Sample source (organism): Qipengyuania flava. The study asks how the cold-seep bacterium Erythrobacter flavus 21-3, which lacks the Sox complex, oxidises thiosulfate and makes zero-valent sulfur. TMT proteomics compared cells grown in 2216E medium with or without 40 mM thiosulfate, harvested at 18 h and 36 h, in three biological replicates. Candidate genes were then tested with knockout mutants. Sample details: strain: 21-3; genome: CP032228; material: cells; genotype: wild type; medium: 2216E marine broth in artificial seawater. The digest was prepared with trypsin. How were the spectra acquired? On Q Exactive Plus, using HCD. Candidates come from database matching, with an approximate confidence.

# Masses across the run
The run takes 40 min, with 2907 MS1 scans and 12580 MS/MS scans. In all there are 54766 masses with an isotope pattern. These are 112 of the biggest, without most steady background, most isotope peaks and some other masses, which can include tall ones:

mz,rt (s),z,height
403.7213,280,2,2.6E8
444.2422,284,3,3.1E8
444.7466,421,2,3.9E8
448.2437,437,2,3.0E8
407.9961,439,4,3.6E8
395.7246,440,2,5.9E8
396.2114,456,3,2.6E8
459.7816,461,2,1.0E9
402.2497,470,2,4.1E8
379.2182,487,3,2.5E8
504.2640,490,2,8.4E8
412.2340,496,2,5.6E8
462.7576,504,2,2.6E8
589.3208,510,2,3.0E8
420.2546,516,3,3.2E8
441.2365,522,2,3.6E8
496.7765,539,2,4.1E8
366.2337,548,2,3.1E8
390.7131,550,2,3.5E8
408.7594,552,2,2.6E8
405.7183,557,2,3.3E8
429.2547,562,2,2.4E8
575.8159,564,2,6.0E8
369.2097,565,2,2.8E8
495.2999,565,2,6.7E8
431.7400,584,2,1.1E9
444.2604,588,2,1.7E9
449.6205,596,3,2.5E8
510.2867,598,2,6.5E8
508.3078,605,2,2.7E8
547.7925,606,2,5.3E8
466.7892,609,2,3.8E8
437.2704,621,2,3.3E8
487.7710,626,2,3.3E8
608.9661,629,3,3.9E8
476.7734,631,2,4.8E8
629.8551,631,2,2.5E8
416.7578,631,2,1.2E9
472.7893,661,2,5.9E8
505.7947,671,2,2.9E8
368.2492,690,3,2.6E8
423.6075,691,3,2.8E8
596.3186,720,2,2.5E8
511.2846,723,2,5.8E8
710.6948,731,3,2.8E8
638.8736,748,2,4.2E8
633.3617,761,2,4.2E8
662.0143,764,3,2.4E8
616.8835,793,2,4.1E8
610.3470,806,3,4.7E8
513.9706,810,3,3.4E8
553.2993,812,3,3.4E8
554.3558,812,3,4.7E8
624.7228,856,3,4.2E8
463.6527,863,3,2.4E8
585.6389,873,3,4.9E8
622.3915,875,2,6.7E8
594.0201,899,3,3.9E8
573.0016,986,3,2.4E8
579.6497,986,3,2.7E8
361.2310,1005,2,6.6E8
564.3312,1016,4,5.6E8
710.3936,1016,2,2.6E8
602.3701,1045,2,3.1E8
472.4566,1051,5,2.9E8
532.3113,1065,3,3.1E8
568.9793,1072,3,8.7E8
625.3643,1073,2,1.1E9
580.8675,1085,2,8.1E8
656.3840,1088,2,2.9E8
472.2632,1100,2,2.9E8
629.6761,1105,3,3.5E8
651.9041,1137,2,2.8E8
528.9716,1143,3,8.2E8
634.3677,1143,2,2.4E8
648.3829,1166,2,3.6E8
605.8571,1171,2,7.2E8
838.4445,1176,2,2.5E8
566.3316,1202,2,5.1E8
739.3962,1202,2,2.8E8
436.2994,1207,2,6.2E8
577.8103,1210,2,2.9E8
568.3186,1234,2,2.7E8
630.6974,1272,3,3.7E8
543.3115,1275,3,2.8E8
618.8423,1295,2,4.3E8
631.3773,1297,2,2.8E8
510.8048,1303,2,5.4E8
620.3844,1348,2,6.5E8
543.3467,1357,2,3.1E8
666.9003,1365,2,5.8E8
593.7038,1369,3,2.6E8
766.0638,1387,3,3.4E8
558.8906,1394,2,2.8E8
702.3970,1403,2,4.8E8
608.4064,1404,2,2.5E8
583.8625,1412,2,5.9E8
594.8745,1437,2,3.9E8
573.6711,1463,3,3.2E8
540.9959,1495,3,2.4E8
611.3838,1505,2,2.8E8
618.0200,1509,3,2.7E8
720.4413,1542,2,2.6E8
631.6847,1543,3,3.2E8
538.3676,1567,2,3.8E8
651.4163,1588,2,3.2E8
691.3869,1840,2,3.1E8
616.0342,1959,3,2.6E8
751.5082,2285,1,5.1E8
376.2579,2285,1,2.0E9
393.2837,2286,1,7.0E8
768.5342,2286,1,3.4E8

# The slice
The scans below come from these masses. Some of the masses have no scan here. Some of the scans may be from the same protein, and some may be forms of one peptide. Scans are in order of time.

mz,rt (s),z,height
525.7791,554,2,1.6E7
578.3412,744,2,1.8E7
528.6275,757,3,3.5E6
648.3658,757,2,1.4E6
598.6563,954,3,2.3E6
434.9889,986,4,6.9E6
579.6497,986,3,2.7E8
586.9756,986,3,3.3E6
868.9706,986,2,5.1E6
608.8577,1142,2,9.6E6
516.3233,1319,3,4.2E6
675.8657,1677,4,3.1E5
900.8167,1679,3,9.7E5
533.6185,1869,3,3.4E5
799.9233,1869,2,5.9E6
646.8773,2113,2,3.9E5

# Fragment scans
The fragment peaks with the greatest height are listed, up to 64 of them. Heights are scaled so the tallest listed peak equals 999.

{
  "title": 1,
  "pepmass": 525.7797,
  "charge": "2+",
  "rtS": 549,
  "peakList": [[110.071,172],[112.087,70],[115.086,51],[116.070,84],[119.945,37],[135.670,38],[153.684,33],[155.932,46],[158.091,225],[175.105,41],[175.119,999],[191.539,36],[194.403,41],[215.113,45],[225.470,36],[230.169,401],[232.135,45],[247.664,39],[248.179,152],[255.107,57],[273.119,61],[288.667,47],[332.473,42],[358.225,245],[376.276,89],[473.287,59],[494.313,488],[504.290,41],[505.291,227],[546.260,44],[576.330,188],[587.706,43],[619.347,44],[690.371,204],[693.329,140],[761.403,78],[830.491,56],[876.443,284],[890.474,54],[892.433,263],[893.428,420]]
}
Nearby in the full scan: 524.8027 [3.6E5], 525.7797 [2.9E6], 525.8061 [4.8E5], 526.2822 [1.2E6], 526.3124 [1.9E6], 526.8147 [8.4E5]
What it could be:
  (+229.16)-QFANADR - 0.99
Peaks accounted for: y1 = 175.12; y5 = 546.26; y6 = 693.33; b1 = 358.23; b2 = 505.29; b3 = 576.33; b4 = 690.37; b5 = 761.40; b6 = 876.44; y1-NH3 = 158.09; y2-NH3 = 273.12; imm. R-NH3 = 112.09; cleaved tag = 230.17

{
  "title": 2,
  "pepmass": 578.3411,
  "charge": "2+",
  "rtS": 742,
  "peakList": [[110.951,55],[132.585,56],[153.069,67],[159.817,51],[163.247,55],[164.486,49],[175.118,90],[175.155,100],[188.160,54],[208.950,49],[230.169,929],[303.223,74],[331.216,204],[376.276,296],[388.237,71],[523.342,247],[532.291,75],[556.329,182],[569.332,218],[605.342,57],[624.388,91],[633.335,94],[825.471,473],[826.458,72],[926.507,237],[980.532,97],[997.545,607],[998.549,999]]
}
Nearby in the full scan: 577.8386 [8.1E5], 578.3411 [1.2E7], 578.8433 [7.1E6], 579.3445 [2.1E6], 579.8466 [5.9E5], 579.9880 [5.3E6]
What it could be:
  (+229.16)-TGGSTFK(+229.16) - 0.99
Peaks accounted for: y1 = 376.28; y2 = 523.34; y3 = 624.39; y6 = 825.47; b1 = 331.22; b2 = 388.24; b4 = 532.29; b5 = 633.34; a1 = 303.22; a5 = 605.34; p-H2O^2+ = 569.33; cleaved tag = 230.17

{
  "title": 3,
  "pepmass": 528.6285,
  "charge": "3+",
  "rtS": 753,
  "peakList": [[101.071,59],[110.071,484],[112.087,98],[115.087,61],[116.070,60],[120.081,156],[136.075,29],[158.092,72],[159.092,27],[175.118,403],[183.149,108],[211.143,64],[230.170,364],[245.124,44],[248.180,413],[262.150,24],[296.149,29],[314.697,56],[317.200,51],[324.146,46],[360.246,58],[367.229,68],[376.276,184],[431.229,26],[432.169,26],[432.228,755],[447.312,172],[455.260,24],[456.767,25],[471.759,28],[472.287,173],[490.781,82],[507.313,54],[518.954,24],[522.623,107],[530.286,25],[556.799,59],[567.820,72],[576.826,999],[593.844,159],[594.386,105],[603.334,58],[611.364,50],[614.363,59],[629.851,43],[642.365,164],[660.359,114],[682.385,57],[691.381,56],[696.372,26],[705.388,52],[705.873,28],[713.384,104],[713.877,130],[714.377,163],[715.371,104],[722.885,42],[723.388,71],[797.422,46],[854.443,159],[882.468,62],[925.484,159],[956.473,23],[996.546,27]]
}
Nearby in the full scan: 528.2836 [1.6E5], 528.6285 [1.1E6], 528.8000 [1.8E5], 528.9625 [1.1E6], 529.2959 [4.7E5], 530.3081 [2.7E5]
What it could be:
  (+229.16)-SDPLAGGERPISR - 0.99
Peaks accounted for: y1 = 175.12; y2 = 262.15; y4 = 472.29; y5^2+ = 314.70; y9^2+ = 471.76; y11^2+ = 576.83; b1 = 317.20; b2 = 432.23; b4 = 642.37; b9^2+ = 556.80; b12^2+ = 705.39; y1-NH3 = 158.09; y2-NH3 = 245.12; y4-NH3 = 455.26; y5-NH3 = 611.36; y7-NH3 = 797.42; y8-NH3 = 854.44; y9-NH3 = 925.48; y11-H2O^2+ = 567.82; b12-H2O^2+ = 696.37; p-H2O^3+ = 522.62; internal PL-CO = 183.15; internal PL = 211.14; imm. R-NH3 = 112.09; cleaved tag = 230.17

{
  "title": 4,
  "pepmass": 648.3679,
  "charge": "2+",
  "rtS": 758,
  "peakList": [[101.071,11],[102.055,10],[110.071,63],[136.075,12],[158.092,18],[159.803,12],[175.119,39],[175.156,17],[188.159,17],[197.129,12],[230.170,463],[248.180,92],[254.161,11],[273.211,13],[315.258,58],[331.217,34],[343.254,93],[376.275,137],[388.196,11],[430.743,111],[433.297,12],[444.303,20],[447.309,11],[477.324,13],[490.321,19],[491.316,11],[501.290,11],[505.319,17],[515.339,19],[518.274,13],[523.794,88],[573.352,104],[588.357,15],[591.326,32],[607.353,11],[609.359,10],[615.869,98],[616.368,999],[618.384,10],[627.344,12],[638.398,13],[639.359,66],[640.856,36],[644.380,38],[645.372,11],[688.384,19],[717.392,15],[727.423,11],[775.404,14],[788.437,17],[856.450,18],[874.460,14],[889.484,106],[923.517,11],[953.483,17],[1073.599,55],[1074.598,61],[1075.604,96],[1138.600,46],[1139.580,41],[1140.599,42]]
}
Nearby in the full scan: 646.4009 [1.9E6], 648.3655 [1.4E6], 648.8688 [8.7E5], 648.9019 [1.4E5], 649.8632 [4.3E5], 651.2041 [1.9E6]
What it could be:
  (+229.16)-ITAEM(+15.99)EK(+229.16) - 0.85
Peaks accounted for: y1 = 376.28; y2 = 505.32; y6 = 953.48; b1 = 343.25; b2 = 444.30; b3 = 515.34; b4 = 644.38; y3-CH4SO = 588.36; y5-CH4SO = 788.44; y6-CH4SO = 889.48; b5-CH4SO = 727.42; a1 = 315.26; p-CH4SO^2+ = 616.37; p-H2O^2+ = 639.36; imm. E = 102.06; cleaved tag = 230.17

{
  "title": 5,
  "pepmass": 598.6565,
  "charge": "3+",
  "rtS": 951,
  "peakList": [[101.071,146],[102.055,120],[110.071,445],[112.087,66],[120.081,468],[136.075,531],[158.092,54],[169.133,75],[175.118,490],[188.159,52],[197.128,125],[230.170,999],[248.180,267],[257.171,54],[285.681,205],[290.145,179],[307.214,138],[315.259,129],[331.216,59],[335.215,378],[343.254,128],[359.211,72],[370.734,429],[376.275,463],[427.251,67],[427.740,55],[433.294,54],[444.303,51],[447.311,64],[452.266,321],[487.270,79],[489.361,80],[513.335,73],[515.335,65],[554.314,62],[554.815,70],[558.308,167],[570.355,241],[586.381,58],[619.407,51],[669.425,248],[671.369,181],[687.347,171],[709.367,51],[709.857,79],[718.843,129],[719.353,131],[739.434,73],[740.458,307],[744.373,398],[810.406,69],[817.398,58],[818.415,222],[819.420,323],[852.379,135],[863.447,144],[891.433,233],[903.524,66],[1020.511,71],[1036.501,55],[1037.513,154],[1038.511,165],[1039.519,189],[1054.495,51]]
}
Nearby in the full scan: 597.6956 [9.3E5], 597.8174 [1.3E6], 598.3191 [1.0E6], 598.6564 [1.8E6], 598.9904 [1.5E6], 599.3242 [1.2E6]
What it could be:
  (+229.16)-EQAEGFYAVH(+57.02)K(+229.16) - 0.75
Peaks accounted for: y1 = 376.28; y2 = 570.36; y2^2+ = 285.68; y3 = 669.43; y3^2+ = 335.22; y4 = 740.46; y4^2+ = 370.73; y5 = 903.52; y5^2+ = 452.27; y7^2+ = 554.31; b1 = 359.21; b2 = 487.27; b3 = 558.31; b4 = 687.35; b5 = 744.37; b6 = 891.43; b7 = 1054.50; b10^2+ = 709.86; y10-H2O^2+ = 709.37; b7-H2O = 1036.50; a1 = 331.22; a6 = 863.45; imm. Q = 101.07; imm. E = 102.06; imm. H = 110.07; imm. F = 120.08; imm. Y = 136.08; cleaved tag = 230.17; y7^2+ M+1 = 554.82

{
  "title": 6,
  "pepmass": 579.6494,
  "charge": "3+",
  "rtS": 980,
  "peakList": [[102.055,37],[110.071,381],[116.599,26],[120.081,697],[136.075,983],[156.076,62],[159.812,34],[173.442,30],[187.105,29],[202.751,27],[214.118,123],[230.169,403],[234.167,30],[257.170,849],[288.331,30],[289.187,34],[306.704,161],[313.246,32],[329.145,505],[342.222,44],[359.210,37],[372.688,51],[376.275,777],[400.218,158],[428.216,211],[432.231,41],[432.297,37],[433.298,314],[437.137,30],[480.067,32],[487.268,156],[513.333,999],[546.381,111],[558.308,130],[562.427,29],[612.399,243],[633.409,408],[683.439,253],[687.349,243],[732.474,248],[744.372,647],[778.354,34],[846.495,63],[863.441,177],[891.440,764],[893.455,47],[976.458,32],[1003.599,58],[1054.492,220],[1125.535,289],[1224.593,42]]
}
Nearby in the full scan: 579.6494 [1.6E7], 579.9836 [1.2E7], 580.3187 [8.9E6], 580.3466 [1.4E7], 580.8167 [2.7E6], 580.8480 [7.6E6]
What it could be:
  (+229.16)-EQAEGFYAVHK(+229.16) - 0.99
Peaks accounted for: y1 = 376.28; y2 = 513.33; y2^2+ = 257.17; y3 = 612.40; y3^2+ = 306.70; y4 = 683.44; y4^2+ = 342.22; y5 = 846.50; b1 = 359.21; b2 = 487.27; b3 = 558.31; b4 = 687.35; b5 = 744.37; b6 = 891.44; b7 = 1054.49; b8 = 1125.54; b9 = 1224.59; a6 = 863.44; internal QAE = 329.15; imm. E = 102.06; imm. H = 110.07; imm. F = 120.08; imm. Y = 136.08; cleaved tag = 230.17

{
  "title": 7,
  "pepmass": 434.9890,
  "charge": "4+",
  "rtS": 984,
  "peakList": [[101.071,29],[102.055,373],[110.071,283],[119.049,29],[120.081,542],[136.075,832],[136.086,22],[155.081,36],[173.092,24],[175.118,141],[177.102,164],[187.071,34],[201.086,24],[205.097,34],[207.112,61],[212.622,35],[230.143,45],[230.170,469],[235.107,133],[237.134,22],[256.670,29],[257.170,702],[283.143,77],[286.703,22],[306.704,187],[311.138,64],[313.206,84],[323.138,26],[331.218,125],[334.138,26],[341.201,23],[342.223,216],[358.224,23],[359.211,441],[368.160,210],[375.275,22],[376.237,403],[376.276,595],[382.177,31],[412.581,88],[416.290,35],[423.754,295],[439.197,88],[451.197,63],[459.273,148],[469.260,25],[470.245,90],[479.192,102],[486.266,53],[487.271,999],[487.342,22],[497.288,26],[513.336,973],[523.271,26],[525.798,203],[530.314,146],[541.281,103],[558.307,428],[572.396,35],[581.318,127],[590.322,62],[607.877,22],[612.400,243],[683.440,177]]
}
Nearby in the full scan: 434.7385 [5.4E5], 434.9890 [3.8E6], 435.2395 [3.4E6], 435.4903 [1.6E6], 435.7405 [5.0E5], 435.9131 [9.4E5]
Same neutral mass as scan 6, in a different charge state and at about the same time. Recurring here: that scan's b3, y1, y2, y2^2+, y3, y3^2+, y4 and y4^2+.
What it could be:
  (+229.16)-EQAEGFYAVHK(+229.16) - 0.99
Peaks accounted for: y1 = 376.28; y2 = 513.34; y2^2+ = 257.17; y3 = 612.40; y3^2+ = 306.70; y4 = 683.44; y4^2+ = 342.22; y5^2+ = 423.75; y6^2+ = 497.29; y7^2+ = 525.80; y8^2+ = 590.32; b1 = 359.21; b2 = 487.27; b3 = 558.31; y8-H2O^2+ = 581.32; b2-H2O = 469.26; b2-NH3 = 470.25; b3-NH3 = 541.28; a1 = 331.22; a2 = 459.27; a3 = 530.31; internal AE-CO = 173.09; internal GF-CO = 177.10; internal EG = 187.07; internal AE = 201.09; internal GF = 205.10; internal YA-CO = 207.11; internal YA = 235.11; internal VH = 237.13; internal FY-CO = 283.14; internal FY = 311.14; internal EGF = 334.14; internal GFY = 368.16; internal FYA = 382.18; internal GFYA = 439.20; imm. Q = 101.07; imm. E = 102.06; imm. H = 110.07; imm. F = 120.08; imm. Y = 136.08; cleaved tag = 230.17

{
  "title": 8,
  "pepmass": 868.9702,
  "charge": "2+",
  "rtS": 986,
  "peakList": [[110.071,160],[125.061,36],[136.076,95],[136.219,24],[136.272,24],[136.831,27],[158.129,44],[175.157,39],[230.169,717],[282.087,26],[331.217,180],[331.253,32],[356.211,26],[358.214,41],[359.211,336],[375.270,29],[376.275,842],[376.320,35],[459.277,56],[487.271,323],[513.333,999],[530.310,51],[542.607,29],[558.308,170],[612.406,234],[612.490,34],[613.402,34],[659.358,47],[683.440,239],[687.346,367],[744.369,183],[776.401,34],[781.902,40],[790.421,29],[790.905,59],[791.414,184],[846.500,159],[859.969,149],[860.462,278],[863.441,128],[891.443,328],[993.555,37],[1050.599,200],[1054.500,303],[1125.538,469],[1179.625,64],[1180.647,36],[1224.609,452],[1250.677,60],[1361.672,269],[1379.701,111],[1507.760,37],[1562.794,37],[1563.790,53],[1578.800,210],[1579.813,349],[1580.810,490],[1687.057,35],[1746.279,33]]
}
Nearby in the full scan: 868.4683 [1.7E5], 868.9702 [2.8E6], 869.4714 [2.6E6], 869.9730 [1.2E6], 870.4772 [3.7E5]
Same neutral mass as scan 6, at another charge and at about the same time. Shared peaks include scan 6's b7, b8, b9, y1, y2, y3, y4 and y5.
What it could be:
  (+229.16)-EQAEGFYAVHK(+229.16) - 0.99
Peaks accounted for: y1 = 376.28; y2 = 513.33; y3 = 612.41; y4 = 683.44; y5 = 846.50; y6 = 993.56; y7 = 1050.60; y8 = 1179.63; y9 = 1250.68; b1 = 359.21; b2 = 487.27; b3 = 558.31; b4 = 687.35; b5 = 744.37; b6 = 891.44; b7 = 1054.50; b8 = 1125.54; b9 = 1224.61; b10 = 1361.67; a1 = 331.22; a2 = 459.28; a3 = 530.31; a4 = 659.36; a6 = 863.44; p-H2O^2+ = 859.97; p-NH3^2+ = 860.46; imm. H = 110.07; imm. Y = 136.08; cleaved tag = 230.17

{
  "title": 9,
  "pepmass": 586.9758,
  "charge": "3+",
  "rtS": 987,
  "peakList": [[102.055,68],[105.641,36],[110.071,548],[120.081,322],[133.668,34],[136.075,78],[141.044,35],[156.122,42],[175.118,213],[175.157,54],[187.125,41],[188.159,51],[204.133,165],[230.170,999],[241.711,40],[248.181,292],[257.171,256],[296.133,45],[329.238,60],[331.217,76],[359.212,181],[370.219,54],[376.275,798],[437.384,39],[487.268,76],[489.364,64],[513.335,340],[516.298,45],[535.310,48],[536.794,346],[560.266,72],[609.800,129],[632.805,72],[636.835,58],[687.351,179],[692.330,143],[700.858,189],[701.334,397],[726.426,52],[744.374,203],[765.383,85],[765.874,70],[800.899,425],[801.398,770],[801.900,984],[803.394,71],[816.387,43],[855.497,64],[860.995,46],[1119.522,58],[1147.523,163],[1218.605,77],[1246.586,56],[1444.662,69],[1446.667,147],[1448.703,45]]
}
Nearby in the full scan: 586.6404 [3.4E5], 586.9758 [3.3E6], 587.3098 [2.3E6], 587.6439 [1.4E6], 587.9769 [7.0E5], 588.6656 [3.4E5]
What it could be: no reliable match

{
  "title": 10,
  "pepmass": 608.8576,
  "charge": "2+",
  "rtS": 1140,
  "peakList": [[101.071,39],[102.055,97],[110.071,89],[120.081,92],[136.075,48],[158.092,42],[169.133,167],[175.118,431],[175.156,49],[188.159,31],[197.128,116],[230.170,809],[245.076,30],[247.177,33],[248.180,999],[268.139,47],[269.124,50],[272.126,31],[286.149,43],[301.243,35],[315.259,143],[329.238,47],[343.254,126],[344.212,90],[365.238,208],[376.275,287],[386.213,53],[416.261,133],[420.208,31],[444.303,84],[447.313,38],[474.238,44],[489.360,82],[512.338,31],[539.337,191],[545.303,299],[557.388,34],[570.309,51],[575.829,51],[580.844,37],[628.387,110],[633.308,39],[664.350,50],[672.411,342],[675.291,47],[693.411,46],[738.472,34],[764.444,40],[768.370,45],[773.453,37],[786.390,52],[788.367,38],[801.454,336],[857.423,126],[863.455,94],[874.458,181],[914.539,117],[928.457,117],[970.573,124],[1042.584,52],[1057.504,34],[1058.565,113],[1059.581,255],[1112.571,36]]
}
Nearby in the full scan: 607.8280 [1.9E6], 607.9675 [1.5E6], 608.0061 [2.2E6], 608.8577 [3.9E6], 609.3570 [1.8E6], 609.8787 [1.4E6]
What it could be:
  (+229.16)-ITIDEIQR - 0.99
Peaks accounted for: y1 = 175.12; y3 = 416.26; y4 = 545.30; y7 = 874.46; b1 = 343.25; b2 = 444.30; b3 = 557.39; b4 = 672.41; b5 = 801.45; b6 = 914.54; y1-NH3 = 158.09; y2-NH3 = 286.15; a1 = 315.26; imm. Q = 101.07; imm. E = 102.06; cleaved tag = 230.17

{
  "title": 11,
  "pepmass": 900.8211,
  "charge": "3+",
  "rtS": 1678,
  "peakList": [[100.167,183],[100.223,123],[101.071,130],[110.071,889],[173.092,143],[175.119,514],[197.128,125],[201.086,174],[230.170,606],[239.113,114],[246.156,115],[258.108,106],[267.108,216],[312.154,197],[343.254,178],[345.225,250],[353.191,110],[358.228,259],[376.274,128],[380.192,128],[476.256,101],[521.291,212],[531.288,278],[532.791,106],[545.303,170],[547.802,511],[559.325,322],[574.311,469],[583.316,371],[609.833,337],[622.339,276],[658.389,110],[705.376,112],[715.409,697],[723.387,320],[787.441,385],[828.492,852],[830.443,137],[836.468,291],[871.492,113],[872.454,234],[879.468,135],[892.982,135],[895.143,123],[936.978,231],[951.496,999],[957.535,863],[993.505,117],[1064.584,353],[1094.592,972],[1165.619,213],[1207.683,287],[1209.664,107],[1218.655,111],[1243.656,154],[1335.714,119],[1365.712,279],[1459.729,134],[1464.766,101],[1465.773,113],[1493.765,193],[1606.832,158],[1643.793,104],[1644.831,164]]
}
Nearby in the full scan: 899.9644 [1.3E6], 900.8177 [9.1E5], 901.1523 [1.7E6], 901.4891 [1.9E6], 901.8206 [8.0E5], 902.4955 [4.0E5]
What it could be:
  (+229.16)-QYTTLDLTAEQIHEIGLAEVAR - 0.99
Peaks accounted for: y1 = 175.12; y2 = 246.16; y3 = 345.23; y5 = 545.30; y6 = 658.39; y7 = 715.41; y8 = 828.49; y9 = 957.54; y10 = 1094.59; y10^2+ = 547.80; y11 = 1207.68; y13 = 1464.77; b1 = 358.23; b2 = 521.29; b3 = 622.34; b4 = 723.39; b5 = 836.47; b6 = 951.50; b7 = 1064.58; b8 = 1165.62; b10 = 1365.71; b11 = 1493.77; b12 = 1606.83; b13^2+ = 872.45; b14^2+ = 936.98; b4-H2O = 705.38; b9-H2O = 1218.66; a11 = 1465.77; p-NH3^3+ = 895.14; internal TA = 173.09; internal AE = 201.09; internal HE-CO = 239.11; internal EQ = 258.11; internal HE = 267.11; internal IHE = 380.19; imm. Q = 101.07; imm. H = 110.07; cleaved tag = 230.17

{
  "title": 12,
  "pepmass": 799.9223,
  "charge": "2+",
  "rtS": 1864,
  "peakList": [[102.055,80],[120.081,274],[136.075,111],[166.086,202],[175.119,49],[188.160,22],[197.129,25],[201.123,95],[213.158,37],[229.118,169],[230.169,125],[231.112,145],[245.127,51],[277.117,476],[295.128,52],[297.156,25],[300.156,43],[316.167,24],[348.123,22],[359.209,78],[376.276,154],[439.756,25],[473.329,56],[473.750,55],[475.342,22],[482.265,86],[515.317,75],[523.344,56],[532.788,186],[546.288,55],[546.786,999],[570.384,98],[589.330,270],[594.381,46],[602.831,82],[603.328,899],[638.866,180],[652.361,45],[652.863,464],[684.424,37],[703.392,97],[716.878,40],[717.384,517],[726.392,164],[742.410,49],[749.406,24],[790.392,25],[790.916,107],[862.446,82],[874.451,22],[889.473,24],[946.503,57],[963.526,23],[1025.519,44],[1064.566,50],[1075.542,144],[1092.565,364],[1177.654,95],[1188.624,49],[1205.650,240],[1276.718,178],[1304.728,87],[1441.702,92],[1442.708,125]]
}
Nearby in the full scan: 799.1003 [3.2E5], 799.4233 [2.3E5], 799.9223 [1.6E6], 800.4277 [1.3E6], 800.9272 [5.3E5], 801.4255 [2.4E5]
What it could be:
  (+229.16)-ERPFFGELVEF - 0.99
Peaks accounted for: y1 = 166.09; y2 = 295.13; b1 = 359.21; b2 = 515.32; b6 = 963.53; b6^2+ = 482.27; b7 = 1092.57; b7^2+ = 546.79; b8 = 1205.65; b8^2+ = 603.33; b9 = 1304.73; b9^2+ = 652.86; b10^2+ = 717.38; y2-H2O = 277.12; b4-NH3 = 742.41; b5-NH3 = 889.47; b6-NH3 = 946.50; b6-NH3^2+ = 473.75; b7-NH3 = 1075.54; b8-NH3 = 1188.62; a7 = 1064.57; a8 = 1177.65; a9 = 1276.72; p-H2O^2+ = 790.92; internal VE-CO = 201.12; internal LV = 213.16; internal VE = 229.12; internal PF = 245.13; internal GEL = 300.16; imm. E = 102.06; imm. F = 120.08; cleaved tag = 230.17

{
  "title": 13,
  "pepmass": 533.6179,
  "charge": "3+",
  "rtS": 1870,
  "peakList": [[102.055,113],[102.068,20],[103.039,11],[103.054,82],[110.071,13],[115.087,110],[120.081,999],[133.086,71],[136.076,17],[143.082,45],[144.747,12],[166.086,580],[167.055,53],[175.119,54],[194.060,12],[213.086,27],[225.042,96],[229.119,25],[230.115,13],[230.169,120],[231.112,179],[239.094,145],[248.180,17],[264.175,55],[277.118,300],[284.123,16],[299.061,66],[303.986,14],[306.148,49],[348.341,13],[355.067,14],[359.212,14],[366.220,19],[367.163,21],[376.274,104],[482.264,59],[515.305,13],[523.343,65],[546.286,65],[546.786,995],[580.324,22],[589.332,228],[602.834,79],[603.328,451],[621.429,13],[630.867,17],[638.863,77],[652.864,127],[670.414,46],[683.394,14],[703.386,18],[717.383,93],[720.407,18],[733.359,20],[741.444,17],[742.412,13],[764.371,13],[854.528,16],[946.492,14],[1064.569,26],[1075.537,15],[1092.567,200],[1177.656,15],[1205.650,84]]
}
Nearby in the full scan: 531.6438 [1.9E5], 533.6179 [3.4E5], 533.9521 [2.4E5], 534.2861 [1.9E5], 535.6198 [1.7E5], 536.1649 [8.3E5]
The same neutral mass as scan 12, at another charge and at about the same time. Recurring here: scan 12's b6^2+, b7, b7^2+, b8, b8^2+, b9^2+, b10^2+ and y1.
What it could be:
  (+229.16)-ERPFFGELVEF - 0.99
Peaks accounted for: y1 = 166.09; b1 = 359.21; b6^2+ = 482.26; b7 = 1092.57; b7^2+ = 546.79; b8 = 1205.65; b8^2+ = 603.33; b9^2+ = 652.86; b10^2+ = 717.38; y2-H2O = 277.12; b4-NH3 = 742.41; b6-NH3 = 946.49; b7-NH3 = 1075.54; a7 = 1064.57; a8 = 1177.66; internal VE = 229.12; imm. E = 102.06; imm. F = 120.08; cleaved tag = 230.17

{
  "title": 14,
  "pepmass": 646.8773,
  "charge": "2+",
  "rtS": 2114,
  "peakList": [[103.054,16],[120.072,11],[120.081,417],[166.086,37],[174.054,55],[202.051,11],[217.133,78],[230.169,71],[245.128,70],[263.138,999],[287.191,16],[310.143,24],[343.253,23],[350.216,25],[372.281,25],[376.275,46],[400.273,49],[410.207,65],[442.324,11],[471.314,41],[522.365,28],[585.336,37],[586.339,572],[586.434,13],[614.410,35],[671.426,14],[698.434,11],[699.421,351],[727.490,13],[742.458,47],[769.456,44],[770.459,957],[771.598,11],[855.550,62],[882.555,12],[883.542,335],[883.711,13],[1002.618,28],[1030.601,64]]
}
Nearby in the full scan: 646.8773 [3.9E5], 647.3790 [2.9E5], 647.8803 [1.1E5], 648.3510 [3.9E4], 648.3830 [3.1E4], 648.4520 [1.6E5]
What it could be:
  (+229.16)-GLADIAIFPF - 0.99
Peaks accounted for: y1 = 166.09; y2 = 263.14; y3 = 410.21; b1 = 287.19; b2 = 400.27; b3 = 471.31; b4 = 586.34; b5 = 699.42; b6 = 770.46; b7 = 883.54; b8 = 1030.60; y2-H2O = 245.13; a2 = 372.28; a5 = 671.43; a6 = 742.46; a7 = 855.55; a8 = 1002.62; imm. F = 120.08; cleaved tag = 230.17

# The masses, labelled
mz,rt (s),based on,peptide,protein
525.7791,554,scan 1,(+229.16)-QFANADR,Glutathione S-transferase (A0A3T1CH12)
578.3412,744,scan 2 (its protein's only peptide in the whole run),(+229.16)-TGGSTFK(+229.16),murB (rests on one peptide)
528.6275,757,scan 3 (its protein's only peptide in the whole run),(+229.16)-SDPLAGGERPISR,Bcr/CflA family drug resistance efflux transporter (A0A3T1CGD4) (rests on one peptide)
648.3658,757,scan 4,(+229.16)-ITAEM(+15.99)EK(+229.16),DUF885 family protein (A0A5P6NCB8)
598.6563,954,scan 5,(+229.16)-EQAEGFYAVH(+57.02)K(+229.16) (uncertain),"ndk, if the peptide is right"
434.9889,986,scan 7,(+229.16)-EQAEGFYAVHK(+229.16),ndk
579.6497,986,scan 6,(+229.16)-EQAEGFYAVHK(+229.16),ndk
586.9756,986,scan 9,unlabelled,-
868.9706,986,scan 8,(+229.16)-EQAEGFYAVHK(+229.16),ndk
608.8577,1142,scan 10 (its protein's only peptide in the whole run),(+229.16)-ITIDEIQR,dnaA (rests on one peptide)
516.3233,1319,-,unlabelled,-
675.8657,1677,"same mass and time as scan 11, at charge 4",(+229.16)-QYTTLDLTAEQIHEIGLAEVAR,DUF885 family protein (A0A5P6NCB8)
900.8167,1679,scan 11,(+229.16)-QYTTLDLTAEQIHEIGLAEVAR,DUF885 family protein (A0A5P6NCB8)
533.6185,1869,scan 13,(+229.16)-ERPFFGELVEF,ndk
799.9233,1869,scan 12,(+229.16)-ERPFFGELVEF,ndk
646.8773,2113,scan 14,(+229.16)-GLADIAIFPF,Glutathione S-transferase (A0A3T1CH12)

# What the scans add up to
- Scans 1 and 14: 2 peptides of Glutathione S-transferase (EKJ_11190, A0A3T1CH12, Qipengyuania flava). These scans cover residues 146-155 and 158-164 of its 201 residues.
- Scans 4 and 11: 2 peptides of DUF885 family protein (D0Y83_10715, A0A5P6NCB8, Qipengyuania flava). These scans cover residues 272-300 of its 583 residues.
- Scans 6, 7, 8, 12 and 13: 2 peptides of Nucleoside diphosphate kinase (ndk, A0A3T1CKB1, Qipengyuania flava). These scans cover residues 45-66 of its 140 residues. Scan 5 may belong here too.